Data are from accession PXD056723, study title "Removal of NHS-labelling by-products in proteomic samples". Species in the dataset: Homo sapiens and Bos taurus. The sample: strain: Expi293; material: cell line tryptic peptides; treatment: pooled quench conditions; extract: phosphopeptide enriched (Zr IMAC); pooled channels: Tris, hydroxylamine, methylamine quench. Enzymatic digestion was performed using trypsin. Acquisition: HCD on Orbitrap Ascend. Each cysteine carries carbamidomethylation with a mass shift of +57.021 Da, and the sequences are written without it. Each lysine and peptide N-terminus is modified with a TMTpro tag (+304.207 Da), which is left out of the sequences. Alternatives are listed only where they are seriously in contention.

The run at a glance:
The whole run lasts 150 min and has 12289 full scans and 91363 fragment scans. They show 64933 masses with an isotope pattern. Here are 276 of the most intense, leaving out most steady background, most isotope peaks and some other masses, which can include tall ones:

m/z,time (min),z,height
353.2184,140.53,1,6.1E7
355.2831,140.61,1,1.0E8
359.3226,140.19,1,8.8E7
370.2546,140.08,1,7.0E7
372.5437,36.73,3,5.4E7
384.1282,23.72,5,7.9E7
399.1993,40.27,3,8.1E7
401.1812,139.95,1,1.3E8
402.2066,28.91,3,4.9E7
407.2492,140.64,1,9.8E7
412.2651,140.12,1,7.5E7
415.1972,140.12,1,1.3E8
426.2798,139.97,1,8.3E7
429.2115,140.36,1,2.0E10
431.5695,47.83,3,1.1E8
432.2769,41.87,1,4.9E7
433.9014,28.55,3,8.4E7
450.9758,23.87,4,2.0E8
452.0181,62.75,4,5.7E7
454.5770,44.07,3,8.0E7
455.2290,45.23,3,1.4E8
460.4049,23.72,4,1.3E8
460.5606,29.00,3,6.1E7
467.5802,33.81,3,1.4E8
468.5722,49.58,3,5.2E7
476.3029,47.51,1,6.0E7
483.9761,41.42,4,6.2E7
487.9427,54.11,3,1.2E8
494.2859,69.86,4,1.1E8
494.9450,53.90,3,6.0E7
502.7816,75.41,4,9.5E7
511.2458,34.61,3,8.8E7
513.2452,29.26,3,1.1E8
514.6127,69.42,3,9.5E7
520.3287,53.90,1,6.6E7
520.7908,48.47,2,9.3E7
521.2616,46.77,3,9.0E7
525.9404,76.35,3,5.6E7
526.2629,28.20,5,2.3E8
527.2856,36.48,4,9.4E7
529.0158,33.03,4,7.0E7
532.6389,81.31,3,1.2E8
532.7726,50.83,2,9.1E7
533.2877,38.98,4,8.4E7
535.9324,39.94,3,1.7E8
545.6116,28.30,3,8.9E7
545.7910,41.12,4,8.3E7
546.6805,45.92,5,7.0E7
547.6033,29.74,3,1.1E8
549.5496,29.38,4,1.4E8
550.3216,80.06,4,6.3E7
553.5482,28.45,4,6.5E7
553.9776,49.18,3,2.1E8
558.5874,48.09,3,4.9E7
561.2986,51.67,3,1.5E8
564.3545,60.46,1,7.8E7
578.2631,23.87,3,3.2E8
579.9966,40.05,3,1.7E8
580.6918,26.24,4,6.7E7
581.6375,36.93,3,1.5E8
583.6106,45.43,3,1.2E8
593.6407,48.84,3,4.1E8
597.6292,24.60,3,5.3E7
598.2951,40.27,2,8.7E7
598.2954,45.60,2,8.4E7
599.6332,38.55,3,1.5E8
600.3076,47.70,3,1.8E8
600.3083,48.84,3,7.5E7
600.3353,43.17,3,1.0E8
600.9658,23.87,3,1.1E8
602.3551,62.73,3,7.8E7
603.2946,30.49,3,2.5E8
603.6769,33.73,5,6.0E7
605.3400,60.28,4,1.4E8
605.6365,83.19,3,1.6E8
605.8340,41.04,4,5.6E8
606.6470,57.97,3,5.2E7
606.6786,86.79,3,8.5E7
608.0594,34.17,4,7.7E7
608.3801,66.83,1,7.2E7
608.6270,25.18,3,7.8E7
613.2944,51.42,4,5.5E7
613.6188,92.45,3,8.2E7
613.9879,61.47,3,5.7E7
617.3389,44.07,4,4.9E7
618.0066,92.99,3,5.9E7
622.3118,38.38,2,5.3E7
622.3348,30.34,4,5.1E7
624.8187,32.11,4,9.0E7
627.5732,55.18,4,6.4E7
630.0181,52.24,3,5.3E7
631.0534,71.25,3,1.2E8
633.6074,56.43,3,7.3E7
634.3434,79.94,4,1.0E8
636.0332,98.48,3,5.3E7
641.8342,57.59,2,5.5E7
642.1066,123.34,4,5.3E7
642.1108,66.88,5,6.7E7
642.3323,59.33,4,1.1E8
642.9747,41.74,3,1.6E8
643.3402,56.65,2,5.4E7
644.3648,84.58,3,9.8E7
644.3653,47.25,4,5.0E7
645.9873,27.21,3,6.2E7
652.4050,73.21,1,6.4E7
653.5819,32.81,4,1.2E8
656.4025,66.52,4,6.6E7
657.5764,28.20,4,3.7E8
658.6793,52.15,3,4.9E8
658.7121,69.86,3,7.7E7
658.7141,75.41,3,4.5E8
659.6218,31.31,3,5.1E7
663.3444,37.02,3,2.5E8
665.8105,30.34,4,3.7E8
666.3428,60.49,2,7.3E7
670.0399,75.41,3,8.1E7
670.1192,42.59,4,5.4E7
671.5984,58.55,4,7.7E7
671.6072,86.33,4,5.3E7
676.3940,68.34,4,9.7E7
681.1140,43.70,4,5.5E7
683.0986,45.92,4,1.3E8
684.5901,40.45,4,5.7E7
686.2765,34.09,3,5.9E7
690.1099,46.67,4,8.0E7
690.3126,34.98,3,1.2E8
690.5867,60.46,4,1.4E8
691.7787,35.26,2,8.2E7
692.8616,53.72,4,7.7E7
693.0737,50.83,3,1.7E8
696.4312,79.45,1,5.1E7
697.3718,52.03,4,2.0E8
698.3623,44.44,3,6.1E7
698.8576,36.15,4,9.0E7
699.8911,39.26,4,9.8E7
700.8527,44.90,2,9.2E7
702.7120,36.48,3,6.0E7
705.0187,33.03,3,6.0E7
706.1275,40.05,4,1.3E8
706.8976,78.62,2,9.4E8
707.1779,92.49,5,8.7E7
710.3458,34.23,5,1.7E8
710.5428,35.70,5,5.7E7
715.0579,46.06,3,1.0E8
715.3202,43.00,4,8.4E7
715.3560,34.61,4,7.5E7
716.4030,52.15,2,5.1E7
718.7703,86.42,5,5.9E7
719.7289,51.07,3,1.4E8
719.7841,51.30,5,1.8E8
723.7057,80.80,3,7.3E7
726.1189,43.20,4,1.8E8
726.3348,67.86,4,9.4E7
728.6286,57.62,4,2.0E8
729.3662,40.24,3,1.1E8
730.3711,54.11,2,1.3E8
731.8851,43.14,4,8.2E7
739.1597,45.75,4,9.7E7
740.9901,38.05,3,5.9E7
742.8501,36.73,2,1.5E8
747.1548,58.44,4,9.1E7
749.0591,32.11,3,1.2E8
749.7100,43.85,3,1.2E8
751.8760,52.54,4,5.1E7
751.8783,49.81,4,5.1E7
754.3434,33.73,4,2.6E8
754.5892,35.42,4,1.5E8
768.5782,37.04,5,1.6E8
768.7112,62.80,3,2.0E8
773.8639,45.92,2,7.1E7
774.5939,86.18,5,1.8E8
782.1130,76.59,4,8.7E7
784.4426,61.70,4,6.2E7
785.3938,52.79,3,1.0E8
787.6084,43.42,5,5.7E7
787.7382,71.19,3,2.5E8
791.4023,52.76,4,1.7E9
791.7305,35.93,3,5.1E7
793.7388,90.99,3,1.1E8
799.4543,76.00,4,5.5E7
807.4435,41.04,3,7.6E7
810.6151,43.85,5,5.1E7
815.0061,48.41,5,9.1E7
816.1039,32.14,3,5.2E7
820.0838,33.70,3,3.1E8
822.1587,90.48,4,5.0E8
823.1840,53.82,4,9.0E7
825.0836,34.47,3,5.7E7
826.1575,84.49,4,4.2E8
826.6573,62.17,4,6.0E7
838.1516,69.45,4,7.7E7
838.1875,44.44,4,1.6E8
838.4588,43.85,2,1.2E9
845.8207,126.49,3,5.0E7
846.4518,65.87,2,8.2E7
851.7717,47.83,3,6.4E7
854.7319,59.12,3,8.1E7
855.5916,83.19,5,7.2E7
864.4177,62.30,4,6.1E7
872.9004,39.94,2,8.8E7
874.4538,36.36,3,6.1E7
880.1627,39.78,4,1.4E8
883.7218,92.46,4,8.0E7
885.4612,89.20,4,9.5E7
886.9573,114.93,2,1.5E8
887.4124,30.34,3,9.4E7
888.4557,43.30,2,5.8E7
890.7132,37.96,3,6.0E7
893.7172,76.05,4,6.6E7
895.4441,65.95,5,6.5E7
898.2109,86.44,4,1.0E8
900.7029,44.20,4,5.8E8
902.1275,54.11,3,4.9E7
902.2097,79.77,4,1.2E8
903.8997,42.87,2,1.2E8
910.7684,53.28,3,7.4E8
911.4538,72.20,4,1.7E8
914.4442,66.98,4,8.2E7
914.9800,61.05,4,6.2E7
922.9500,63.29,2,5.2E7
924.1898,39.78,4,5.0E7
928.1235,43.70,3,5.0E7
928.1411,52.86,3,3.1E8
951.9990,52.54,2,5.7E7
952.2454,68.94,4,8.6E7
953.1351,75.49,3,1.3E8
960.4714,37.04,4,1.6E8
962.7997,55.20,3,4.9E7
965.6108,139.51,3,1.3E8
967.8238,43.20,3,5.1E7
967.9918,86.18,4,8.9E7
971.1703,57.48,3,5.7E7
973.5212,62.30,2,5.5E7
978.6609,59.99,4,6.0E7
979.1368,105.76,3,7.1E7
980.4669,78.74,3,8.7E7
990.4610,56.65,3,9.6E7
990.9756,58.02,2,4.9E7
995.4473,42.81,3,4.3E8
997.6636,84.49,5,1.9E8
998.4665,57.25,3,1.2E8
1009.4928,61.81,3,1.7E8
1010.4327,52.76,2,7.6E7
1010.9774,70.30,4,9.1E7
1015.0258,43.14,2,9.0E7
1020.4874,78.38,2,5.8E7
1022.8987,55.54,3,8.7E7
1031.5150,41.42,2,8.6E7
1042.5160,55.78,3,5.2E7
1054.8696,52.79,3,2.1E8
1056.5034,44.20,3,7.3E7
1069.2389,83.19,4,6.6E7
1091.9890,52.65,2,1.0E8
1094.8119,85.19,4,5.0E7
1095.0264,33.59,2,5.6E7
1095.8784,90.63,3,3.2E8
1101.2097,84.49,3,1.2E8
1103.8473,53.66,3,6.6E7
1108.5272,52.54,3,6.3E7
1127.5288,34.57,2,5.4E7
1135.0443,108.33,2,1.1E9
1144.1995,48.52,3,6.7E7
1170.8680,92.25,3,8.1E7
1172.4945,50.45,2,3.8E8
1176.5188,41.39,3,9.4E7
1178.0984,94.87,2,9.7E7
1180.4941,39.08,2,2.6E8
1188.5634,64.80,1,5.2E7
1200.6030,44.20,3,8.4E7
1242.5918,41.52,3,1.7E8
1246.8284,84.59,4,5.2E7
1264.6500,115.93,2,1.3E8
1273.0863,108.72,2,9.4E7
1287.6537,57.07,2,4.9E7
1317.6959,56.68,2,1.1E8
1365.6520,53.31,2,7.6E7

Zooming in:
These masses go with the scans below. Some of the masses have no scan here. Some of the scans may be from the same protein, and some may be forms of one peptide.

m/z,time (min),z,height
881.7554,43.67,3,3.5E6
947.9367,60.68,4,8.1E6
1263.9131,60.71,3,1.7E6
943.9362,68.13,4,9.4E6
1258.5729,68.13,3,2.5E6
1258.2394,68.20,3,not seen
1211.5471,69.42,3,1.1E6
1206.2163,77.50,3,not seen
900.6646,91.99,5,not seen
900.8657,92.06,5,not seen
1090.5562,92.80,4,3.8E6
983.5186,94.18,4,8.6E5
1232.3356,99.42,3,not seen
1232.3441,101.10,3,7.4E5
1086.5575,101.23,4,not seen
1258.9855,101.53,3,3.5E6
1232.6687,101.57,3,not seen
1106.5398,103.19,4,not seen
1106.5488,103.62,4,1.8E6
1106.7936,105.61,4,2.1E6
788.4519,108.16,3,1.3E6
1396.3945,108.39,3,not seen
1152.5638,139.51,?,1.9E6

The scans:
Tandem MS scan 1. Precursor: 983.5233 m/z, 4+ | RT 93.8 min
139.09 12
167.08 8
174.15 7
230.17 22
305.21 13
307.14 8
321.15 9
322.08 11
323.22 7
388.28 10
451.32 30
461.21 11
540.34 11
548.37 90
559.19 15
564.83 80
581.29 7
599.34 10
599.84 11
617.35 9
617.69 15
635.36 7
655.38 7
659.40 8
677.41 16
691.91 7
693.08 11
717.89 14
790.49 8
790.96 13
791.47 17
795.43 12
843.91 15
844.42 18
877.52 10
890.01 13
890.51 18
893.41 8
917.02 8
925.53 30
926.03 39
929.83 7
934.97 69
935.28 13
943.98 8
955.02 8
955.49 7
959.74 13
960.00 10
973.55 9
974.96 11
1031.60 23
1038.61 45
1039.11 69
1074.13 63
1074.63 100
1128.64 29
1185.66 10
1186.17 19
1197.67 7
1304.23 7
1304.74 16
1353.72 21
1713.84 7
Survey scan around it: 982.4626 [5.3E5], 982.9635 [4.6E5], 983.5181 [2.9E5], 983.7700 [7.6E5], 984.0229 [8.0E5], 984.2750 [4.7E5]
Interpretation: RKADTTTPTPTAILAPGS(ph)PAS(ph)PPGSLEPK, confident
From: Bromodomain-containing protein 2 (BRD2, P25440)
Assignments:
  305.21 intact tag
  322.08 PGS(ph) internal
  451.32 y(1)+
  540.34 b(4)++
  548.37 y(2)+
  564.83 y(8)++
  581.29 PPGSLE internal
  599.34 y(9)-H3PO4++
  599.84 y(9)-H3PO4++ iso1
  617.35 b(12)+++
  617.69 b(12)+++ iso1
  659.40 y(3)-H2O+
  677.41 y(3)+
  691.91 b(7)++
  790.49 y(4)+
  790.96 b(9)++
  791.47 b(9)++ iso1
  843.91 y(14)-H3PO4++
  844.42 y(14)-H3PO4++ iso1
  877.52 y(5)+
  890.01 b(11)++
  890.51 b(11)++ iso1
  925.53 b(12)++
  926.03 b(12)++ iso1
  973.55 b(13)-NH3++
  1031.60 y(7)+
  1038.61 b(14)++
  1039.11 b(14)++ iso1
  1074.13 b(15)++
  1074.63 b(15)++ iso1
  1128.64 y(8)+
  1197.67 y(9)-H3PO4+

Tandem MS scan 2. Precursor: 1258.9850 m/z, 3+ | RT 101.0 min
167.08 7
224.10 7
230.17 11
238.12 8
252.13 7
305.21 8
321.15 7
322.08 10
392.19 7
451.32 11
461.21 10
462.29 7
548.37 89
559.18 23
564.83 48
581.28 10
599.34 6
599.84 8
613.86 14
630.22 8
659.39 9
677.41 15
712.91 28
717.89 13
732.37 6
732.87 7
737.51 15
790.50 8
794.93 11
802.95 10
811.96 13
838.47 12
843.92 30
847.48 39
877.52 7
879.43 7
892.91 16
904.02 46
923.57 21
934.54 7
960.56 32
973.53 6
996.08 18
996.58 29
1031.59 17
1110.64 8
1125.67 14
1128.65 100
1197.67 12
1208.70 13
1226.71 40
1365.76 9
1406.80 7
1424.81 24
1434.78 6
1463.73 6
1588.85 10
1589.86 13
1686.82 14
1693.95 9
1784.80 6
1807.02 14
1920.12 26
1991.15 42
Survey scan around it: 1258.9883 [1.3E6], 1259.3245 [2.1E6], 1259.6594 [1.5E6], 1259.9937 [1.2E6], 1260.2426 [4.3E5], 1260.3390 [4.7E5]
Compared with scan 1, this peptide measures about 156.13 Da lighter. The peaks in common include that scan's y(1)+, y(2)+, y(3)+, y(4)+, y(5)+, y(7)+, y(8)+ and y(8)++. Shifted by that mass, divided by the ion's charge: scan 1's b(9)++ to 712.91 (b(8)++ here), b(11)++ to 811.96 (b(10)++ here), b(12)++ to 847.48 (b(11)++ here), b(14)++ to 960.56 (b(13)++ here), b(15)++ to 996.08 (b(14)++ here).
Interpretation: KADTTTPTPTAILAPGS(ph)PAS(ph)PPGSLEPK, confident
From: Bromodomain-containing protein 2 (BRD2, P25440)
Assignments:
  252.13 PPG internal
  305.21 intact tag
  322.08 PGS(ph) internal
  451.32 y(1)+
  462.29 b(3)++
  548.37 y(2)+
  564.83 y(8)++
  599.34 y(9)-H3PO4++
  599.84 y(9)-H3PO4++ iso1
  613.86 b(6)++
  659.39 y(3)-H2O+
  677.41 y(3)+
  712.91 b(8)++
  732.37 y(11)++
  732.87 y(11)++ iso1
  737.51 b(1)+
  790.50 y(4)+
  802.95 b(10)-H2O++
  811.96 b(10)++
  838.47 b(11)-H2O++
  843.92 y(14)-H3PO4++
  847.48 b(11)++
  877.52 y(5)+
  879.43 y(15)-H3PO4++
  892.91 y(14)++
  904.02 b(12)++
  923.57 b(3)+
  934.54 y(6)+
  960.56 b(13)++
  996.08 b(14)++
  996.58 b(14)++ iso1
  1031.59 y(7)+
  1110.64 y(8)-H2O+
  1125.67 b(5)+
  1128.65 y(8)+
  1197.67 y(9)-H3PO4+
  1208.70 b(6)-H2O+
  1226.71 b(6)+
  1365.76 y(11)-H3PO4+
  1406.80 b(8)-H2O+
  1424.81 b(8)+
  1463.73 y(11)+
  1686.82 y(14)-H3PO4+
  1693.95 b(11)+
  1784.80 y(14)+
  1807.02 b(12)+
  1920.12 b(13)+
  1991.15 b(14)+

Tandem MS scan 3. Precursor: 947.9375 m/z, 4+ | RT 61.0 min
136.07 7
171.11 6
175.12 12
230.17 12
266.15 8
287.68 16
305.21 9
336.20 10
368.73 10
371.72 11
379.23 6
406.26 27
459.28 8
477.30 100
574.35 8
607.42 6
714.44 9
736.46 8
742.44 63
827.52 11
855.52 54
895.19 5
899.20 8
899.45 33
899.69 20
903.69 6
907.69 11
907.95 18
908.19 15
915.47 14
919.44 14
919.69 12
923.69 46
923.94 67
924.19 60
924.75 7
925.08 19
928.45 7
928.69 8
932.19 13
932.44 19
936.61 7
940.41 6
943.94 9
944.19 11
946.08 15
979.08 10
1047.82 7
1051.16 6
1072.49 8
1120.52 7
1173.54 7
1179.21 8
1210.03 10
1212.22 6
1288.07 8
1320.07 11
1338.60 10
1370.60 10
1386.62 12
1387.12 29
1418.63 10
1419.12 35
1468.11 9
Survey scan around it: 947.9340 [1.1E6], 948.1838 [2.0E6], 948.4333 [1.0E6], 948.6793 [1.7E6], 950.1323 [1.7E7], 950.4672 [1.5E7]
Interpretation: TAPPALPTGYDS(ph)EEEEESRPM(ox)SYDEKR, tentative; TAPPALPT(ph)GYDSEEEEESRPM(ox)SYDEKR, doubtful; TAPPALPTGYDSEEEEES(ph)RPM(ox)SYDEKR, doubtful
Localization is not certain.
From: Bromodomain-containing protein 2 (BRD2, P25440), if the peptide is right
Assignments, assuming the first:
  136.07 Imm-Y
  175.12 y(1)+
  266.15 APP internal
  305.21 intact tag
  368.73 y(3)++
  379.23 PPAL internal
  406.26 b(1)+
  459.28 b(2)-H2O+
  477.30 b(2)+
  574.35 b(3)+
  607.42 y(2)+
  714.44 a(5)+
  736.46 y(3)+
  742.44 b(5)+
  827.52 a(6)+
  855.52 b(6)+
  923.94 y(12)++
  1173.54 b(19)-H3PO4++
  1418.63 y(21)-H3PO4++

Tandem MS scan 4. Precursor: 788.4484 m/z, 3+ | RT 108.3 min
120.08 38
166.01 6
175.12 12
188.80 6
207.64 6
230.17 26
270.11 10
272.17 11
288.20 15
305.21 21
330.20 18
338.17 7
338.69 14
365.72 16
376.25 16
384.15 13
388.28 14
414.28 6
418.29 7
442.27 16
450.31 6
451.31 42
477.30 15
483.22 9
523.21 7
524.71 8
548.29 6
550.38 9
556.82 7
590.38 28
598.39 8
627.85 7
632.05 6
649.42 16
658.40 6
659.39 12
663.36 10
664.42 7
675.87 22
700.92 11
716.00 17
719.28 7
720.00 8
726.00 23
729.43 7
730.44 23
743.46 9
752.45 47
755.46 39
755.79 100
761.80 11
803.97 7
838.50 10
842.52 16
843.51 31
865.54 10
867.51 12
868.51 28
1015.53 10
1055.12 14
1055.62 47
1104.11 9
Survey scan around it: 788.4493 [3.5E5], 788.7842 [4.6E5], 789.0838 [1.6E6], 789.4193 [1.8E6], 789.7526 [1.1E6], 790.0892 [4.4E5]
Interpretation: ATLPS(ph)PDKLPGFK, confident
From: Ubiquitin-like modifier-activating enzyme 1 (UBA1, P22314)
Assignments:
  120.08 Imm-F
  305.21 intact tag
  376.25 b(1)+
  451.31 y(1)+
  477.30 b(2)+
  590.38 b(3)+
  598.39 y(2)+
  649.42 y(6)++
  663.36 y(12)+++
  700.92 b(8)-H3PO4++
  752.45 y(4)+
  755.46 y(8)++
  755.79 p-H3PO4+++
  838.50 y(10)-H3PO4++
  865.54 y(5)+

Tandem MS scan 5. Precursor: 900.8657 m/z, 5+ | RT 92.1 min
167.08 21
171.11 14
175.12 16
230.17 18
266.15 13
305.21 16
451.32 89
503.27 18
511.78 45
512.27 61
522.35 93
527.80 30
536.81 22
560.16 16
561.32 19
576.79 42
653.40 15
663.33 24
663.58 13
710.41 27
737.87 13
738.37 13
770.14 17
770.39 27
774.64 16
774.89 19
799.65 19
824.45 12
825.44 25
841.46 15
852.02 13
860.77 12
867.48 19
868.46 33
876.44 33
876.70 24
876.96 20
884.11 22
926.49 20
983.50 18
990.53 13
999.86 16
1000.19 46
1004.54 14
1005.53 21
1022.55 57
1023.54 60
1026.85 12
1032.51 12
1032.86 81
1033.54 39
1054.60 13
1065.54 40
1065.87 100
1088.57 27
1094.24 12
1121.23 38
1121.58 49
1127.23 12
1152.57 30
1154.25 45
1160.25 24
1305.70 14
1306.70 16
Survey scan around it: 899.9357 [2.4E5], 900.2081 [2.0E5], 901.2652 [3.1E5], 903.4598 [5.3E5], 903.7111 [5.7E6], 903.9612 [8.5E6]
Interpretation: RRVS(ph)GPDPKPGSNCSPAQSVLSEVPSVPTNGMAK as its M+1 isotope, tentative; RRVS(ph)GPDPKPGSNCSPAQSVLSEVPSVPTN(deam)GMAK, doubtful; RRVS(ph)GPDPKPGSN(deam)CSPAQSVLSEVPSVPTNGMAK, doubtful
Deamidation and a 13C precursor both add about 1 Da.
From: Ubiquitin-like modifier-activating enzyme 1 (UBA1, P22314)
Assignments, assuming the first:
  305.21 intact tag
  451.32 y(1)+
  503.27 y(7)-NH3++
  511.78 y(7)++
  522.35 y(2)+
  527.80 b(7)-H3PO4++
  561.32 y(8)++
  576.79 b(7)++
  653.40 y(3)+
  710.41 y(4)+
  824.45 y(5)+
  841.46 b(9)++
  860.77 b(18)+++
  867.48 y(14)++
  1004.54 y(7)-H2O+
  1005.53 y(7)-NH3+
  1022.55 y(7)+
  1032.51 b(23)+++
  1054.60 b(7)-H3PO4+
  1065.54 b(24)+++
  1065.87 b(24)+++ iso1
  1152.57 b(7)+
  1305.70 y(10)+
  1306.70 y(10)+ iso1

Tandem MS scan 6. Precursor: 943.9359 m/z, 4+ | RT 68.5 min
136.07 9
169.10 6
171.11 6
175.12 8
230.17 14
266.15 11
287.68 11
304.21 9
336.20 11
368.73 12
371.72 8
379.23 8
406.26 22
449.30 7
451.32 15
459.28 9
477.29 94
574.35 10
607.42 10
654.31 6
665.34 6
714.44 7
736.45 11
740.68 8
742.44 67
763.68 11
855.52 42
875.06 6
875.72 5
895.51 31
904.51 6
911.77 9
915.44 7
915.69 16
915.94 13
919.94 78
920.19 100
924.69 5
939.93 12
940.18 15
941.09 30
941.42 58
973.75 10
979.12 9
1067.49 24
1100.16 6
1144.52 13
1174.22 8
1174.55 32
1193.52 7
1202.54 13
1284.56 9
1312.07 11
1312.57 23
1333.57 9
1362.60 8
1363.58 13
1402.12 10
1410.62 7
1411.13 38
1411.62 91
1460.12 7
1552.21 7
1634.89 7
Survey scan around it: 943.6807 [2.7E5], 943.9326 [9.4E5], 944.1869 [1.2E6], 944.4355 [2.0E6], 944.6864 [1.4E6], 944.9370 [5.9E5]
Interpretation: TAPPALPTGYDS(ph)EEEEESRPMSYDEKR, tentative; TAPPALPT(ph)GYDSEEEEESRPMSYDEKR, doubtful; TAPPALPTGYDSEEEEES(ph)RPMSYDEKR, doubtful; TAPPALPTGY(ph)DSEEEEESRPMSYDEKR, doubtful
Localization is not certain.
From: Bromodomain-containing protein 2 (BRD2, P25440)
Assignments, assuming the first:
  136.07 Imm-Y
  175.12 y(1)+
  266.15 APP internal
  304.21 y(2)++
  368.73 y(3)++
  379.23 PPAL internal
  406.26 b(1)+
  449.30 a(2)+
  459.28 b(2)-H2O+
  477.29 b(2)+
  574.35 b(3)+
  607.42 y(2)+
  665.34 y(8)++
  714.44 a(5)+
  736.45 y(3)+
  742.44 b(5)+
  855.52 b(6)+
  915.94 y(12)++
  1410.62 y(21)-H3PO4++

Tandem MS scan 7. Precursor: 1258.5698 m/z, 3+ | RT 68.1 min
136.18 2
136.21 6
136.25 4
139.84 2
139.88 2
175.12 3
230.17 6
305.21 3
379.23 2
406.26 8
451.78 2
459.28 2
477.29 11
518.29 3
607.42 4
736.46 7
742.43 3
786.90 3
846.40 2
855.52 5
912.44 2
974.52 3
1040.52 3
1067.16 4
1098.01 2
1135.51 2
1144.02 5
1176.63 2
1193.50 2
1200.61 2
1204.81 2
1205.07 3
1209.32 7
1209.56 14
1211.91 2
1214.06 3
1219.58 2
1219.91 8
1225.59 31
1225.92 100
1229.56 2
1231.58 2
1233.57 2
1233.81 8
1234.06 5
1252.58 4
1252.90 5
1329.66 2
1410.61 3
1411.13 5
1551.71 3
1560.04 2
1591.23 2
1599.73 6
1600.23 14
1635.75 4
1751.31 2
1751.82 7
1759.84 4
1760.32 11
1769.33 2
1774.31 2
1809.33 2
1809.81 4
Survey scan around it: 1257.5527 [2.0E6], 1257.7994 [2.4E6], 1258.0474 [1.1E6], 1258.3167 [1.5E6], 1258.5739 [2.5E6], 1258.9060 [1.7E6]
Interpretation: TAPPALPTGYDS(ph)EEEEESRPMSYDEKR as its M+1 isotope, leaning; TAPPALPTGYDSEEEEES(ph)RPMSYDEKR as its M+1 isotope, doubtful
Localization is not certain.
From: Bromodomain-containing protein 2 (BRD2, P25440)
Assignments, assuming the first:
  175.12 y(1)+
  305.21 intact tag
  379.23 PPAL internal
  406.26 b(1)+
  459.28 b(2)-H2O+
  477.29 b(2)+
  607.42 y(2)+
  736.46 y(3)+
  742.43 b(5)+
  786.90 y(10)++
  855.52 b(6)+
  1144.02 y(16)-H3PO4++
  1225.59 p-H3PO4+++
  1225.92 p-H3PO4+++ iso1
  1252.58 p-NH3+++
  1329.66 y(8)+
  1410.61 y(21)-H3PO4++
  1599.73 y(25)-H3PO4++
  1600.23 y(25)-H3PO4++ iso1

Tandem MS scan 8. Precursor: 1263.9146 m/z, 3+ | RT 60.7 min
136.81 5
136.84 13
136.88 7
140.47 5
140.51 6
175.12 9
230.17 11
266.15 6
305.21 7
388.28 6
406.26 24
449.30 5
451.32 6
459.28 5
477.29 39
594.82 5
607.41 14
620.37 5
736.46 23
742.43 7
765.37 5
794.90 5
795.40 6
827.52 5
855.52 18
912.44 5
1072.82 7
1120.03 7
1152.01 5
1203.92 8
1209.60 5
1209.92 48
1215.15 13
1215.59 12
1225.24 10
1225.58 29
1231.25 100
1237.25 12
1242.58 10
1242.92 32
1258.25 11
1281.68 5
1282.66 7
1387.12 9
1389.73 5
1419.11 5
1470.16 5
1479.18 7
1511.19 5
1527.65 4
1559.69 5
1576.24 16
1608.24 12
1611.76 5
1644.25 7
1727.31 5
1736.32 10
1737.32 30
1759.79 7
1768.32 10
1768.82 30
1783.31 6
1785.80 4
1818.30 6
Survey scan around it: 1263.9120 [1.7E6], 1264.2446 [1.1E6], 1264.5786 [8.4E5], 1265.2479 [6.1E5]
Interpretation: TAPPALPTGYDS(ph)EEEEESRPM(ox)SYDEKR as its M+1 isotope, tentative; TAPPALPTGYDSEEEEESRPM(ox)S(ph)YDEKR as its M+1 isotope, doubtful; TAPPALPTGYDSEEEEES(ph)RPM(ox)SYDEKR as its M+1 isotope, doubtful; TAPPALPT(ph)GYDSEEEEESRPM(ox)SYDEKR as its M+1 isotope, doubtful
Localization is not certain.
From: Bromodomain-containing protein 2 (BRD2, P25440), if the peptide is right
Assignments, assuming the first:
  175.12 y(1)+
  266.15 APP internal
  305.21 intact tag
  406.26 b(1)+
  449.30 a(2)+
  459.28 b(2)-H2O+
  477.29 b(2)+
  607.41 y(2)+
  736.46 y(3)+
  742.43 b(5)+
  794.90 y(10)++
  795.40 y(10)++ iso1
  827.52 a(6)+
  855.52 b(6)+
  1152.01 y(16)-H3PO4++

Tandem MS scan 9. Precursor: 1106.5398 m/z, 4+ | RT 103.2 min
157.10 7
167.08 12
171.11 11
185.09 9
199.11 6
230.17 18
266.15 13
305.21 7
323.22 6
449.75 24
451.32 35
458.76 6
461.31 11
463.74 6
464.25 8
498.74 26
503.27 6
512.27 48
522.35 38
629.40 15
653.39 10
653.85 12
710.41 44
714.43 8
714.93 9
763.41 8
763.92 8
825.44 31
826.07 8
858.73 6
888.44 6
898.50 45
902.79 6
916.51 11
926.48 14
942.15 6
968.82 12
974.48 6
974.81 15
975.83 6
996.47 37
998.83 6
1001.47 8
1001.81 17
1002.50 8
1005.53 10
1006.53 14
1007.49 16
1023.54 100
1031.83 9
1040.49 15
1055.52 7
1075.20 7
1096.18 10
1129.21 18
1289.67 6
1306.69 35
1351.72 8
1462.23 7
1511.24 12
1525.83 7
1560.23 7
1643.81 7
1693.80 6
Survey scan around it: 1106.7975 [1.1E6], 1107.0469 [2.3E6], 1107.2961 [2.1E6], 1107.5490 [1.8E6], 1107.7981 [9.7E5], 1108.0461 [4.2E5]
Interpretation: RVS(ph)GPDPKPGSNCS(ph)PAQSVLSEVPSVPTNGMAK, tentative; RVS(ph)GPDPKPGS(ph)NCSPAQSVLSEVPSVPTNGMAK, doubtful; RVS(ph)GPDPKPGSNCSPAQS(ph)VLSEVPSVPTNGMAK, doubtful
Localization is not certain.
From: Ubiquitin-like modifier-activating enzyme 1 (UBA1, P22314), if the peptide is right
Assignments, assuming the first:
  305.21 intact tag
  449.75 b(6)-H3PO4++
  451.32 y(1)+
  461.31 b(1)+
  498.74 b(6)++
  503.27 y(7)-NH3++
  522.35 y(2)+
  629.40 b(3)-H3PO4+
  653.39 y(3)+
  710.41 y(4)+
  714.43 b(8)-H3PO4++
  714.93 b(8)-H3PO4++ iso1
  763.41 b(8)++
  763.92 b(8)++ iso1
  898.50 b(6)-H3PO4+
  996.47 b(6)+
  1005.53 y(7)-NH3+
  1525.83 b(8)+

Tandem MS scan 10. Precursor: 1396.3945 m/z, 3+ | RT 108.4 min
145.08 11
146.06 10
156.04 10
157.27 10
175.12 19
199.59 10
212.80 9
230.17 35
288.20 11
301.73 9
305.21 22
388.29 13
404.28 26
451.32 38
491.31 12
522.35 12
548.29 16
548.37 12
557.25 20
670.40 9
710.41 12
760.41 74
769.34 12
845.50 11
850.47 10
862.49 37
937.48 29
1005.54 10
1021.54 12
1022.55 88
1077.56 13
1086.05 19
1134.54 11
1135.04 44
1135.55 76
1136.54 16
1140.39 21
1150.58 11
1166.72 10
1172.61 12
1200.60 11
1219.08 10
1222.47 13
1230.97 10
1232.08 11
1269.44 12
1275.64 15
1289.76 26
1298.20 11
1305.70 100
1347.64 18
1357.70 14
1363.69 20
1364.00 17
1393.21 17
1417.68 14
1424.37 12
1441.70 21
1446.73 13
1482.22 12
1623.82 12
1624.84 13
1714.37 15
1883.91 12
Interpretation: VSGPDPKPGSNCS(ph)PAQSVLSEVPSVPTNGMAK, leaning; VSGPDPKPGS(ph)NCSPAQSVLSEVPSVPTNGMAK, doubtful
Localization is not certain.
From: Ubiquitin-like modifier-activating enzyme 1 (UBA1, P22314)
Assignments, assuming the first:
  305.21 intact tag
  404.28 b(1)+
  451.32 y(1)+
  491.31 b(2)+
  522.35 y(2)+
  710.41 y(4)+
  760.41 b(5)+
  937.48 b(13)-H3PO4++
  1005.54 y(7)-NH3+
  1021.54 b(15)-H3PO4++
  1022.55 y(7)+
  1134.54 b(16)++
  1219.08 b(18)-NH3++
  1275.64 b(19)-NH3++
  1289.76 b(7)+
  1305.70 y(10)+
  1441.70 b(22)++
  1714.37 y(27)++
  1883.91 y(31)-NH3++

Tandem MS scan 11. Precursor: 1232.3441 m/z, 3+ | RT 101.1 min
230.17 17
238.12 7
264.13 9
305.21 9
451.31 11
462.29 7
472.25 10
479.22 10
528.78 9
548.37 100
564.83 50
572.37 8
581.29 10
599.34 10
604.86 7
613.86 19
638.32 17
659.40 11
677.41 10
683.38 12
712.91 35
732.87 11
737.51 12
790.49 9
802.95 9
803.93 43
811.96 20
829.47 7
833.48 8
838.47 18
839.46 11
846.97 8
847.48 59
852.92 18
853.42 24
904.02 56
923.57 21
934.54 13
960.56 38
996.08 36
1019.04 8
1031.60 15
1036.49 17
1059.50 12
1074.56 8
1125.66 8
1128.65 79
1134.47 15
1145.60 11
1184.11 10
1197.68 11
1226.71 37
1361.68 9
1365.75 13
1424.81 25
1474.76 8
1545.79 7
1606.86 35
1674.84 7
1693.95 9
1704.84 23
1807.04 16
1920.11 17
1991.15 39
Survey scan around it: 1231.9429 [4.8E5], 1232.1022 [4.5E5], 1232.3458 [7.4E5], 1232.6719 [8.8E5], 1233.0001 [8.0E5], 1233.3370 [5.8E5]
Relative to scan 2, this peptide measures about 79.92 Da lighter. Recurring here: that scan's y(1)+, y(2)+, y(3)+, y(4)+, y(6)+, y(7)+, y(8)+ and y(8)++.
Interpretation: KADTTTPTPTAILAPGSPAS(ph)PPGSLEPK, fairly confident
From: Bromodomain-containing protein 2 (BRD2, P25440)
Assignments:
  305.21 intact tag
  451.31 y(1)+
  462.29 b(3)++
  548.37 y(2)+
  564.83 y(8)++
  581.29 PPGSLE internal
  599.34 y(9)-H3PO4++
  604.86 b(6)-H2O++
  613.86 b(6)++
  659.40 y(3)-H2O+
  677.41 y(3)+
  683.38 y(11)-H3PO4++
  712.91 b(8)++
  737.51 b(1)+
  790.49 y(4)+
  802.95 b(10)-H2O++
  803.93 y(14)-H3PO4++
  811.96 b(10)++
  838.47 b(11)-H2O++
  839.46 y(15)-H3PO4++
  847.48 b(11)++
  852.92 y(14)++
  853.42 y(14)++ iso1
  904.02 b(12)++
  923.57 b(3)+
  934.54 y(6)+
  960.56 b(13)++
  996.08 b(14)++
  1031.60 y(7)+
  1125.66 b(5)+
  1128.65 y(8)+
  1197.68 y(9)-H3PO4+
  1226.71 b(6)+
  1365.75 y(11)-H3PO4+
  1424.81 b(8)+
  1606.86 y(14)-H3PO4+
  1693.95 b(11)+
  1704.84 y(14)+
  1807.04 b(12)+
  1920.11 b(13)+
  1991.15 b(14)+

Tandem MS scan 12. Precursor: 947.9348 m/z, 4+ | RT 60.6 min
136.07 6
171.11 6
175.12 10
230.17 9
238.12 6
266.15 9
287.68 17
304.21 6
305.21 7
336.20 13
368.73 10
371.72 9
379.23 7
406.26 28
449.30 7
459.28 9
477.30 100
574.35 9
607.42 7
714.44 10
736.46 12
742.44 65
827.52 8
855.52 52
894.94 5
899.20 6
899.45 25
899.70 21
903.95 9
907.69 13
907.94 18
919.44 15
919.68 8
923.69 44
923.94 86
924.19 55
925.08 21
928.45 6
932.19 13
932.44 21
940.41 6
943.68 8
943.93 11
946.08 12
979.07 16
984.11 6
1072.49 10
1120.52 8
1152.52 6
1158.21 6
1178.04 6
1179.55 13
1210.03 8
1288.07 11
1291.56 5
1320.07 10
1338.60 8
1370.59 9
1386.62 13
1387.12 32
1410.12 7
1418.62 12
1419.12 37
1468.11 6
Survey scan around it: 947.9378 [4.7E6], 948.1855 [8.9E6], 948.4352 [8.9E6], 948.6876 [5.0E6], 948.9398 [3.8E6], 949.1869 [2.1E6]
Interpretation: TAPPALPTGYDS(ph)EEEEESRPM(ox)SYDEKR, tentative; TAPPALPT(ph)GYDSEEEEESRPM(ox)SYDEKR, doubtful; TAPPALPTGYDSEEEEESRPM(ox)S(ph)YDEKR, doubtful
Localization is not certain.
From: Bromodomain-containing protein 2 (BRD2, P25440), if the peptide is right
Assignments, assuming the first:
  136.07 Imm-Y
  175.12 y(1)+
  266.15 APP internal
  304.21 y(2)++
  305.21 intact tag
  368.73 y(3)++
  379.23 PPAL internal
  406.26 b(1)+
  449.30 a(2)+
  459.28 b(2)-H2O+
  477.30 b(2)+
  574.35 b(3)+
  607.42 y(2)+
  714.44 a(5)+
  736.46 y(3)+
  742.44 b(5)+
  827.52 a(6)+
  855.52 b(6)+
  923.94 y(12)++
  943.68 p-NH3++++
  943.93 p-NH3++++ iso1
  1418.62 y(21)-H3PO4++
  1419.12 y(21)-H3PO4++ iso1

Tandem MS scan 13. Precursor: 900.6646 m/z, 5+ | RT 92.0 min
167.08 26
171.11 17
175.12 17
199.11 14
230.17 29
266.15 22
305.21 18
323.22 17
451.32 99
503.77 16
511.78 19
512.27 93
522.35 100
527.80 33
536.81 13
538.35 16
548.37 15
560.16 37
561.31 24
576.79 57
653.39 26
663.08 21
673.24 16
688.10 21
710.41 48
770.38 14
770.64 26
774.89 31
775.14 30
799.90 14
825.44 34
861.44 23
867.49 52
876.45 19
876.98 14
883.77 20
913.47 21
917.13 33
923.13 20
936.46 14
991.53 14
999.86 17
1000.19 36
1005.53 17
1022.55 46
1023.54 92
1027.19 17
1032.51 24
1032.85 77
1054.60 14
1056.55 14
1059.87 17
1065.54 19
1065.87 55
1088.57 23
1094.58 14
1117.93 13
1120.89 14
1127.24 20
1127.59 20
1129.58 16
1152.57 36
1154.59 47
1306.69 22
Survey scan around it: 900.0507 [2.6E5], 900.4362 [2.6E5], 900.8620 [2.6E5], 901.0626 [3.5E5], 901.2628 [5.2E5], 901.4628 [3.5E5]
Interpretation: RRVS(ph)GPDPKPGSNCSPAQSVLSEVPSVPTNGMAK, fairly confident
From: Ubiquitin-like modifier-activating enzyme 1 (UBA1, P22314)
Assignments:
  305.21 intact tag
  451.32 y(1)+
  511.78 y(7)++
  522.35 y(2)+
  527.80 b(7)-H3PO4++
  561.31 y(8)++
  576.79 b(7)++
  653.39 y(3)+
  710.41 y(4)+
  1005.53 y(7)-NH3+
  1022.55 y(7)+
  1032.51 b(23)+++
  1032.85 b(23)+++ iso1
  1054.60 b(7)-H3PO4+
  1065.54 b(24)+++
  1065.87 b(24)+++ iso1
  1152.57 b(7)+

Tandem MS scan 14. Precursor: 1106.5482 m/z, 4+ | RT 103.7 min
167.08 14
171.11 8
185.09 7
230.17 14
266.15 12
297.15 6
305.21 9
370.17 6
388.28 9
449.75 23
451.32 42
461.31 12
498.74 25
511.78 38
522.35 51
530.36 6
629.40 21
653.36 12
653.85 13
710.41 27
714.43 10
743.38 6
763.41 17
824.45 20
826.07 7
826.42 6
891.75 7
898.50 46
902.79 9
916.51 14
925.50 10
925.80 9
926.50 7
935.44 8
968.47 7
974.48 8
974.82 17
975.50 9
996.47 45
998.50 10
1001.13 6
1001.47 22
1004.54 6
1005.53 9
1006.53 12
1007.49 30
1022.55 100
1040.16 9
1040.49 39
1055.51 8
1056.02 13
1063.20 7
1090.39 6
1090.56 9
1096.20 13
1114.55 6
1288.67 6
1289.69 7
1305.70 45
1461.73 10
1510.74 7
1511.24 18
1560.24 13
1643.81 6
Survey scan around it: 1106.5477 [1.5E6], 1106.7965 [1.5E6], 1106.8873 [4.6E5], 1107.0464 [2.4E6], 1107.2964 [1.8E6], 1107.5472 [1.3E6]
Compared with scan 13, this peptide measures about 76.12 Da lighter. Shared peaks include scan 13's y(1)+, y(2)+, y(4)+, y(7)+ and y(7)++. Shifted by that mass, divided by the ion's charge: that scan's b(24)+++ to 1040.16 (b(23)+++ here).
Interpretation: RVS(ph)GPDPKPGSNCS(ph)PAQSVLSEVPSVPTNGMAK, leaning; RVS(ph)GPDPKPGS(ph)NCSPAQSVLSEVPSVPTNGMAK, doubtful
Localization is not certain.
From: Ubiquitin-like modifier-activating enzyme 1 (UBA1, P22314)
Assignments, assuming the first:
  167.08 PS-H2O internal
  185.09 PS internal
  297.15 PAQ internal
  305.21 intact tag
  370.17 PTNG internal
  449.75 b(6)-H3PO4++
  451.32 y(1)+
  461.31 b(1)+
  498.74 b(6)++
  511.78 y(7)++
  522.35 y(2)+
  530.36 PK internal
  629.40 b(3)-H3PO4+
  653.36 y(10)++
  653.85 y(10)++ iso1
  710.41 y(4)+
  714.43 b(8)-H3PO4++
  763.41 b(8)++
  824.45 y(5)+
  898.50 b(6)-H3PO4+
  925.50 y(6)+
  968.47 a(6)+
  996.47 b(6)+
  1004.54 y(7)-H2O+
  1005.53 y(7)-NH3+
  1022.55 y(7)+
  1040.16 b(23)+++
  1055.51 b(14)-H3PO4++
  1056.02 b(14)-H3PO4++ iso1
  1288.67 y(10)-NH3+
  1305.70 y(10)+
  1510.74 b(23)-H3PO4++
  1511.24 b(23)-H3PO4++ iso1

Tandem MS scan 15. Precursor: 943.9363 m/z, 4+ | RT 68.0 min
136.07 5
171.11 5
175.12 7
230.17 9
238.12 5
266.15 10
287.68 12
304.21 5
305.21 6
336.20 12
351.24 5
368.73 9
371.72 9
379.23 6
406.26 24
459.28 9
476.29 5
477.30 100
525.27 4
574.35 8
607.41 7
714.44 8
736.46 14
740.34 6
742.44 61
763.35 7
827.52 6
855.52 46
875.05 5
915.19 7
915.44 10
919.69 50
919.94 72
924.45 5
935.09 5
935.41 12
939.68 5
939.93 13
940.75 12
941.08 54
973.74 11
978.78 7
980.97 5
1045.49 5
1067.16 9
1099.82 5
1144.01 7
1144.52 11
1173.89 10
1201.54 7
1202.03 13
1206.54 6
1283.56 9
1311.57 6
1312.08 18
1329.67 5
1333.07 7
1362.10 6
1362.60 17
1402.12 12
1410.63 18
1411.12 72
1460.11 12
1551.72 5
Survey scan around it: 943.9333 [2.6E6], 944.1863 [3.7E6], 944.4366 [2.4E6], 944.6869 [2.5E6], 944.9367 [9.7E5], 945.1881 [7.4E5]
Interpretation: TAPPALPTGYDS(ph)EEEEESRPMSYDEKR, tentative; TAPPALPTGYDSEEEEES(ph)RPMSYDEKR, tentative
Localization is not certain.
From: Bromodomain-containing protein 2 (BRD2, P25440)
Assignments, assuming the first:
  136.07 Imm-Y
  175.12 y(1)+
  266.15 APP internal
  304.21 y(2)++
  305.21 intact tag
  368.73 y(3)++
  379.23 PPAL internal
  406.26 b(1)+
  459.28 b(2)-H2O+
  477.30 b(2)+
  574.35 b(3)+
  607.41 y(2)+
  714.44 a(5)+
  736.46 y(3)+
  742.44 b(5)+
  827.52 a(6)+
  855.52 b(6)+
  939.68 p-NH3++++
  939.93 p-NH3++++ iso1
  1144.01 y(16)-H3PO4++
  1144.52 y(16)-H3PO4++ iso1
  1201.54 y(17)-H3PO4++
  1202.03 y(17)-H3PO4++ iso1
  1311.57 y(19)-H3PO4++
  1312.08 y(19)-H3PO4++ iso1
  1329.67 y(8)+
  1362.10 y(20)-H3PO4++
  1362.60 y(20)-H3PO4++ iso1
  1410.63 y(21)-H3PO4++

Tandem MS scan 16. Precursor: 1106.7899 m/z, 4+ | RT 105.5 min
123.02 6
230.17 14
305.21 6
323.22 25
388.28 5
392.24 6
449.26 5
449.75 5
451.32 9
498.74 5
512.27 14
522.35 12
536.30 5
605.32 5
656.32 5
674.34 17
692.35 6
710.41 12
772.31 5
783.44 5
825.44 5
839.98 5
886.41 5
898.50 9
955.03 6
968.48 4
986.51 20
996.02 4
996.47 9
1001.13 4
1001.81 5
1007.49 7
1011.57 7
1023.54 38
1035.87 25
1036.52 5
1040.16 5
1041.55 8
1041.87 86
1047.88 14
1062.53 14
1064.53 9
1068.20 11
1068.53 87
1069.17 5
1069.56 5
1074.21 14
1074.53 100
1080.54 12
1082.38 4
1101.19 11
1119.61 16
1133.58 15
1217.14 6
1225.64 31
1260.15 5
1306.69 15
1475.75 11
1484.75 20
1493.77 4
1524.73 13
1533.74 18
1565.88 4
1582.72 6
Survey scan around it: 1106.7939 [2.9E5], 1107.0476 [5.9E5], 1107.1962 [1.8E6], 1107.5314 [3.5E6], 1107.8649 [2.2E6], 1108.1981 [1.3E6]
Against scan 13, this peptide measures about 75.16 Da lighter. Shared peaks include that scan's y(1)+, y(2)+ and y(4)+.
Interpretation: RVS(ph)GPDPKPGSNCSPAQSVLSEVPS(ph)VPTN(deam)GMAK, fairly confident
From: Ubiquitin-like modifier-activating enzyme 1 (UBA1, P22314)
Assignments:
  305.21 intact tag
  392.24 b(5)-H3PO4++
  449.75 b(6)-H3PO4++
  451.32 y(1)+
  498.74 b(6)++
  512.27 y(7)++
  522.35 y(2)+
  710.41 y(4)+
  825.44 y(5)+
  898.50 b(6)-H3PO4+
  968.48 a(6)+
  996.47 b(6)+
  1023.54 y(7)+

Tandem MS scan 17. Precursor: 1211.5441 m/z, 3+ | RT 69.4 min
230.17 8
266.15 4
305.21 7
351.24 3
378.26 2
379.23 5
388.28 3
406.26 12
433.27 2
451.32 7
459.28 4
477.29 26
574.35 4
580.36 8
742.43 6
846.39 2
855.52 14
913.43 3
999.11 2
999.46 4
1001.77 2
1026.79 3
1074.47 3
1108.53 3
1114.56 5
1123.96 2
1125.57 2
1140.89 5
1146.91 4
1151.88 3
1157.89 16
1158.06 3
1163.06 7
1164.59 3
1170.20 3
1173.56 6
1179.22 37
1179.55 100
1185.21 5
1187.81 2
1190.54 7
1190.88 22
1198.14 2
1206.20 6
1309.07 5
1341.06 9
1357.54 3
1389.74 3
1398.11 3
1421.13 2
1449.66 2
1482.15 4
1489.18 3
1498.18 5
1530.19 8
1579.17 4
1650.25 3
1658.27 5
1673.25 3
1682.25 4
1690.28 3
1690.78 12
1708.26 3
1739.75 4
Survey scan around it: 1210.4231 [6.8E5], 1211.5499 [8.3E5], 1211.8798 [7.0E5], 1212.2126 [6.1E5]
Interpretation: TAPPALPTGYDS(ph)EEEEESRPM(ox)SYDEK, tentative; TAPPALPT(ph)GYDSEEEEESRPM(ox)SYDEK, doubtful; TAPPALPTGY(ph)DSEEEEESRPM(ox)SYDEK, doubtful
Localization is not certain.
From: Bromodomain-containing protein 2 (BRD2, P25440), if the peptide is right
Assignments, assuming the first:
  266.15 APP internal
  305.21 intact tag
  378.26 a(1)+
  379.23 PPAL internal
  406.26 b(1)+
  451.32 y(1)+
  459.28 b(2)-H2O+
  477.29 b(2)+
  574.35 b(3)+
  580.36 y(2)+
  742.43 b(5)+
  855.52 b(6)+
  1125.57 y(7)-CH4SO+
  1690.78 y(11)+

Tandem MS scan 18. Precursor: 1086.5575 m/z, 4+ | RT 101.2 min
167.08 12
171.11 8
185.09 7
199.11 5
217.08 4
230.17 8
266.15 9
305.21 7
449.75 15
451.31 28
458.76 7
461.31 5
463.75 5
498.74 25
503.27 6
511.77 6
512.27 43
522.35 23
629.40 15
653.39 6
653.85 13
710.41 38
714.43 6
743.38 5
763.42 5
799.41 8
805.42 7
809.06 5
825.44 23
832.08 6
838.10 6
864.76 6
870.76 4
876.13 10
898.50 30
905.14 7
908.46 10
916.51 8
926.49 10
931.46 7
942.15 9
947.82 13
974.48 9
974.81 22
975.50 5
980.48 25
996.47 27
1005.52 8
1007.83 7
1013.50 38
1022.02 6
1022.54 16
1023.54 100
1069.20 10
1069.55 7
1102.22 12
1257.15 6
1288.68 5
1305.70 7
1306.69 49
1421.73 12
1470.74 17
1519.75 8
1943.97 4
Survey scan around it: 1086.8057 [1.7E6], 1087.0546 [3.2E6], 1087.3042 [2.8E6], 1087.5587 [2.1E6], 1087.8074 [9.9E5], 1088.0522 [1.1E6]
Compared with scan 16, this peptide measures about 80.93 Da lighter. Recurring here: that scan's b(6)+, b(6)++, y(1)+, y(2)+ and y(4)+.
Interpretation: RVS(ph)GPDPKPGSNCSPAQSVLSEVPSVPTNGMAK, fairly confident
From: Ubiquitin-like modifier-activating enzyme 1 (UBA1, P22314)
Assignments:
  305.21 intact tag
  449.75 b(6)-H3PO4++
  451.31 y(1)+
  461.31 b(1)+
  498.74 b(6)++
  503.27 y(7)-NH3++
  511.77 y(7)++
  522.35 y(2)+
  629.40 b(3)-H3PO4+
  653.39 y(3)+
  710.41 y(4)+
  714.43 b(8)-H3PO4++
  763.42 b(8)++
  870.76 b(19)+++
  898.50 b(6)-H3PO4+
  908.46 b(20)+++
  980.48 b(22)+++
  996.47 b(6)+
  1005.52 y(7)-NH3+
  1013.50 b(23)+++
  1022.54 y(7)+
  1288.68 y(10)-NH3+
  1305.70 y(10)+
  1519.75 b(23)++

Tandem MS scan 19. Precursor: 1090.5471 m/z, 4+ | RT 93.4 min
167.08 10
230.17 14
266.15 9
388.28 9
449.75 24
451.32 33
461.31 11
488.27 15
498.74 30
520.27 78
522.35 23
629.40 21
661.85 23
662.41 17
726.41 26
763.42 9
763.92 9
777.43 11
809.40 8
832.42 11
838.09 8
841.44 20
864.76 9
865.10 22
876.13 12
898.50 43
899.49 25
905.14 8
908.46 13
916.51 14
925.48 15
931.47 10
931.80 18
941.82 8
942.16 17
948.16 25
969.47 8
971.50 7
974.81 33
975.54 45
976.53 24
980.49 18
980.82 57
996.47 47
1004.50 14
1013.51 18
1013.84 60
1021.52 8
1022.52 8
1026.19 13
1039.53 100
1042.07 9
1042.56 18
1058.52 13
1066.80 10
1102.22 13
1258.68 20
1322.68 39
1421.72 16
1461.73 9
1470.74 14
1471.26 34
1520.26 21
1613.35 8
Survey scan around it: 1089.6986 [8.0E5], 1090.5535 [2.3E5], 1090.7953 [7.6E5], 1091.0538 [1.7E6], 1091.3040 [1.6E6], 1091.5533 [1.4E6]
Compared with scan 18, this peptide measures about 15.96 Da heavier. Recurring here: that scan's b(6)+, b(6)++, b(8)++, b(20)+++, b(22)+++, b(23)+++, y(1)+ and y(2)+.
Interpretation: RVS(ph)GPDPKPGSNCSPAQSVLSEVPSVPTNGM(ox)AK, fairly confident
From: Ubiquitin-like modifier-activating enzyme 1 (UBA1, P22314)
Assignments:
  449.75 b(6)-H3PO4++
  451.32 y(1)+
  461.31 b(1)+
  498.74 b(6)++
  522.35 y(2)+
  629.40 b(3)-H3PO4+
  662.41 y(4)-CH4SO+
  726.41 y(4)+
  763.42 b(8)++
  763.92 b(8)++ iso1
  898.50 b(6)-H3PO4+
  908.46 b(20)+++
  980.49 b(22)+++
  980.82 b(22)+++ iso1
  996.47 b(6)+
  1013.51 b(23)+++
  1013.84 b(23)+++ iso1
  1021.52 y(7)-NH3+
  1022.52 y(7)-NH3+ iso1

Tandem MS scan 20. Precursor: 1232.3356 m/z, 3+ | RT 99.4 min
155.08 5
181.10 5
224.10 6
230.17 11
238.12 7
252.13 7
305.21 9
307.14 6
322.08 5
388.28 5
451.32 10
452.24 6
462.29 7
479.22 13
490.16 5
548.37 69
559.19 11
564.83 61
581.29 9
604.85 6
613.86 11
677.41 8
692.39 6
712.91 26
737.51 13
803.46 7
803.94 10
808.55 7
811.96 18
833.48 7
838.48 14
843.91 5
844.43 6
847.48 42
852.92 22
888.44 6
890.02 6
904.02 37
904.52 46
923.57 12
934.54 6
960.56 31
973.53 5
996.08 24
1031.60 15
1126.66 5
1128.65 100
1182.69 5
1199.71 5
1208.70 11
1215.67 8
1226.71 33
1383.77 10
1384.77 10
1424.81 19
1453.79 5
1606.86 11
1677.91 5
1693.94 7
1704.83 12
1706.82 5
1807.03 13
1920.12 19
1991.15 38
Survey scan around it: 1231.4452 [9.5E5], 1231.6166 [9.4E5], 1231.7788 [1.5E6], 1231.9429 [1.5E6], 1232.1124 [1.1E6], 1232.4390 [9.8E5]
The same precursor as scan 11, but 2 min earlier. A modification may sit on another residue here, which would move the fragments between the two sites. Shared peaks include that scan's y(2)+, y(3)+, y(6)+, y(7)+, y(8)+, y(8)++, y(14)+ and y(14)++.
Interpretation: KADTTTPTPTAILAPGS(ph)PASPPGSLEPK, confident
From: Bromodomain-containing protein 2 (BRD2, P25440)
Assignments:
  155.08 PG internal
  252.13 PPG internal
  305.21 intact tag
  322.08 PGS(ph) internal
  451.32 y(1)+
  452.24 PPGSL internal
  462.29 b(3)++
  490.16 PGS(ph)PA internal
  548.37 y(2)+
  564.83 y(8)++
  581.29 PPGSLE internal
  604.85 b(6)-H2O++
  613.86 b(6)++
  677.41 y(3)+
  692.39 y(11)++
  712.91 b(8)++
  737.51 b(1)+
  803.94 y(14)-H3PO4++
  808.55 b(2)+
  811.96 b(10)++
  838.48 b(11)-H2O++
  843.91 y(14)-H2O++
  847.48 b(11)++
  852.92 y(14)++
  888.44 y(15)++
  904.02 b(12)++
  904.52 b(12)++ iso1
  923.57 b(3)+
  934.54 y(6)+
  960.56 b(13)++
  996.08 b(14)++
  1031.60 y(7)+
  1128.65 y(8)+
  1208.70 b(6)-H2O+
  1226.71 b(6)+
  1383.77 y(11)+
  1384.77 y(11)+ iso1
  1424.81 b(8)+
  1606.86 y(14)-H3PO4+
  1677.91 y(15)-H3PO4+
  1693.94 b(11)+
  1704.83 y(14)+
  1807.03 b(12)+
  1920.12 b(13)+
  1991.15 b(14)+

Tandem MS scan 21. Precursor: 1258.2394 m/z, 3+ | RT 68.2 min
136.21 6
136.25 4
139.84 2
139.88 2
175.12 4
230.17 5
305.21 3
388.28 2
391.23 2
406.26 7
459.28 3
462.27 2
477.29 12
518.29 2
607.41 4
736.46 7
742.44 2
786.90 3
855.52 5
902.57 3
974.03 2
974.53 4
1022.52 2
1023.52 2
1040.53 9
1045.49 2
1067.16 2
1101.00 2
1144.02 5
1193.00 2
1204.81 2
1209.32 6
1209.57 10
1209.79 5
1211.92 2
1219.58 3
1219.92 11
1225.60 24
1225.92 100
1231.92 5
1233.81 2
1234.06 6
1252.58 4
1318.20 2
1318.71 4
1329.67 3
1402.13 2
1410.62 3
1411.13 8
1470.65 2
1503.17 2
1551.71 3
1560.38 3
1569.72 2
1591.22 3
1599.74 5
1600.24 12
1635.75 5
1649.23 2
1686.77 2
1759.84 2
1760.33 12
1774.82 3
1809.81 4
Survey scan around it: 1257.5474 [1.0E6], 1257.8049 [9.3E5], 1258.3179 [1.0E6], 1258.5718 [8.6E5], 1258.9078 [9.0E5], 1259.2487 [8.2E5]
Interpretation: TAPPALPTGYDS(ph)EEEEESRPMSYDEKR, leaning; TAPPALPTGYDSEEEEES(ph)RPMSYDEKR, doubtful
Localization is not certain.
From: Bromodomain-containing protein 2 (BRD2, P25440)
Assignments, assuming the first:
  175.12 y(1)+
  305.21 intact tag
  406.26 b(1)+
  459.28 b(2)-H2O+
  477.29 b(2)+
  607.41 y(2)+
  736.46 y(3)+
  742.44 b(5)+
  786.90 y(10)++
  855.52 b(6)+
  1101.00 y(15)-NH3++
  1144.02 y(16)-H3PO4++
  1193.00 y(16)++
  1225.60 p-H3PO4+++
  1225.92 p-H3PO4+++ iso1
  1252.58 p-NH3+++
  1329.67 y(8)+
  1410.62 y(21)-H3PO4++
  1411.13 y(21)-H3PO4++ iso1
  1599.74 y(25)-H3PO4++
  1600.24 y(25)-H3PO4++ iso1

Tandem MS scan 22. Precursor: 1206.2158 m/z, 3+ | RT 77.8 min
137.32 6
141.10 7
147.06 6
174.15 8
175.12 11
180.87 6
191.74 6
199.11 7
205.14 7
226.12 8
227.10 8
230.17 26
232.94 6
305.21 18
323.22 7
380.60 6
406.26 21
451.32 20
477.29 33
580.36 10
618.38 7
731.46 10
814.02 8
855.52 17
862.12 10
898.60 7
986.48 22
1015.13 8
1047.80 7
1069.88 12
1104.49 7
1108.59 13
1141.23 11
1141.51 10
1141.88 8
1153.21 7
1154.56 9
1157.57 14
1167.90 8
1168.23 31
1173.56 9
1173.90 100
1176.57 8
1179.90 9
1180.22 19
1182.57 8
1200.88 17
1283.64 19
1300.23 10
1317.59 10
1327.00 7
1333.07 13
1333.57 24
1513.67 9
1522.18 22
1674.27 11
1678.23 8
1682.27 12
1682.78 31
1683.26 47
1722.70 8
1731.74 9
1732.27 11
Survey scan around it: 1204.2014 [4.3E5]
Interpretation: TAPPALPTGYDS(ph)EEEEESRPMSYDEK, doubtful; TAPPALPTGY(ph)DSEEEEESRPMSYDEK, doubtful; TAPPALPT(ph)GYDSEEEEESRPMSYDEK, doubtful; TAPPALPTGYDSEEEEES(ph)RPMSYDEK, doubtful
Localization is not certain.
From: Bromodomain-containing protein 2 (BRD2, P25440), if the peptide is right
Assignments, assuming the first:
  305.21 intact tag
  406.26 b(1)+
  451.32 y(1)+
  477.29 b(2)+
  580.36 y(2)+
  855.52 b(6)+
  1173.56 y(7)+
  1522.18 y(23)++

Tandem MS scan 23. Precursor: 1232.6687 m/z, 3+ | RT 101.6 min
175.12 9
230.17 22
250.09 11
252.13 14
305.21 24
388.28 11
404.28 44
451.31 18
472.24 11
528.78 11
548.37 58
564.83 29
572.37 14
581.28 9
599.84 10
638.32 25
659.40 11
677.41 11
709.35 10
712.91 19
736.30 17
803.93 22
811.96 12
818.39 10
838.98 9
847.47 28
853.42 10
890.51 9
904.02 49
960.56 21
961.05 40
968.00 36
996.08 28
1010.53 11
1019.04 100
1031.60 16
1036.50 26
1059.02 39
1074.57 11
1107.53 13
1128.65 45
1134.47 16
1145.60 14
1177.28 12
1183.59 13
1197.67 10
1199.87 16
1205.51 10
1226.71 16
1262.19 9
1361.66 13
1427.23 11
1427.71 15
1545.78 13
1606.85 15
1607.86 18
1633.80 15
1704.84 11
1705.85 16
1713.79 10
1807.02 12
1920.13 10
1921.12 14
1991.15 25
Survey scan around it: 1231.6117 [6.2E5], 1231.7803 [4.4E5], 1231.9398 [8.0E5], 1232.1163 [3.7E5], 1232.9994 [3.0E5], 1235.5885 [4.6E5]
Interpretation: KADTTTPTPTAILAPGSPAS(ph)PPGSLEPK as its M+1 isotope, leaning; KADTTTPTPTAILAPGS(ph)PASPPGSLEPK as its M+1 isotope, doubtful
Localization is not certain.
From: Bromodomain-containing protein 2 (BRD2, P25440)
Assignments, assuming the first:
  252.13 PPG internal
  305.21 intact tag
  451.31 y(1)+
  548.37 y(2)+
  564.83 y(8)++
  581.28 PPGSLE internal
  659.40 y(3)-H2O+
  677.41 y(3)+
  712.91 b(8)++
  803.93 y(14)-H3PO4++
  811.96 b(10)++
  838.98 b(11)-NH3++
  847.47 b(11)++
  904.02 b(12)++
  960.56 b(13)++
  961.05 b(13)++ iso1
  996.08 b(14)++
  1031.60 y(7)+
  1128.65 y(8)+
  1197.67 y(9)-H3PO4+
  1226.71 b(6)+
  1606.85 y(14)-H3PO4+
  1607.86 y(14)-H3PO4+ iso1
  1704.84 y(14)+
  1705.85 y(14)+ iso1
  1807.02 b(12)+
  1920.13 b(13)+
  1921.12 b(13)+ iso1
  1991.15 b(14)+

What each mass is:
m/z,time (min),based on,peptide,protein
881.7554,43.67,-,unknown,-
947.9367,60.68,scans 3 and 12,TAPPALPTGYDS(ph)EEEEESRPM(ox)SYDEKR (only a guess),"BRD2, if the peptide is right"
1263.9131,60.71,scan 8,TAPPALPTGYDS(ph)EEEEESRPM(ox)SYDEKR as its M+1 isotope (uncertain),"BRD2, if the peptide is right"
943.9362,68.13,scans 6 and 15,TAPPALPTGYDS(ph)EEEEESRPMSYDEKR (site uncertain),BRD2
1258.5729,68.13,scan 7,TAPPALPTGYDS(ph)EEEEESRPMSYDEKR as its M+1 isotope (site uncertain),BRD2
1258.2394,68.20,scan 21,TAPPALPTGYDS(ph)EEEEESRPMSYDEKR (site uncertain),BRD2
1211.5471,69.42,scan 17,TAPPALPTGYDS(ph)EEEEESRPM(ox)SYDEK (only a guess),"BRD2, if the peptide is right"
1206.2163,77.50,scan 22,TAPPALPTGYDS(ph)EEEEESRPMSYDEK (only a guess),"BRD2, if the peptide is right"
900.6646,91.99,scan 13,RRVS(ph)GPDPKPGSNCSPAQSVLSEVPSVPTNGMAK,UBA1
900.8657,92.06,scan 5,RRVS(ph)GPDPKPGSNCSPAQSVLSEVPSVPTNGMAK as its M+1 isotope (uncertain),UBA1
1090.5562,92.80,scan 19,RVS(ph)GPDPKPGSNCSPAQSVLSEVPSVPTNGM(ox)AK,UBA1
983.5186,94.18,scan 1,RKADTTTPTPTAILAPGS(ph)PAS(ph)PPGSLEPK,BRD2
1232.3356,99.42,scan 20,KADTTTPTPTAILAPGS(ph)PASPPGSLEPK,BRD2
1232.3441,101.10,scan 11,KADTTTPTPTAILAPGSPAS(ph)PPGSLEPK,BRD2
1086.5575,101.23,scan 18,RVS(ph)GPDPKPGSNCSPAQSVLSEVPSVPTNGMAK,UBA1
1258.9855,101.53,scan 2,KADTTTPTPTAILAPGS(ph)PAS(ph)PPGSLEPK,BRD2
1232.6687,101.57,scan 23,KADTTTPTPTAILAPGSPAS(ph)PPGSLEPK as its M+1 isotope (site uncertain),BRD2
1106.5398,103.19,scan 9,RVS(ph)GPDPKPGSNCS(ph)PAQSVLSEVPSVPTNGMAK (uncertain),"UBA1, if the peptide is right"
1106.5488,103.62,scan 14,RVS(ph)GPDPKPGSNCS(ph)PAQSVLSEVPSVPTNGMAK (site uncertain),UBA1
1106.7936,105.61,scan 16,RVS(ph)GPDPKPGSNCSPAQSVLSEVPS(ph)VPTN(deam)GMAK,UBA1
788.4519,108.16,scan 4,ATLPS(ph)PDKLPGFK,UBA1
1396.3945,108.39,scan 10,VSGPDPKPGSNCS(ph)PAQSVLSEVPSVPTNGMAK (site uncertain),UBA1
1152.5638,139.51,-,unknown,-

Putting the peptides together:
- Scans 1, 2, 6, 7, 11, 15, 20, 21 and 23: 3 peptides of Bromodomain-containing protein 2 (BRD2, P25440). These scans cover residues 281-309 and 622-648 of its 801 residues. Scans 3, 8, 12, 17 and 22 may belong here too.
- Scans 4, 5, 10, 13, 14, 16, 18 and 19: 4 peptides of Ubiquitin-like modifier-activating enzyme 1 (UBA1, P22314). These scans cover residues 10-43 and 831-843 of its 1058 residues. Scan 9 may belong here too.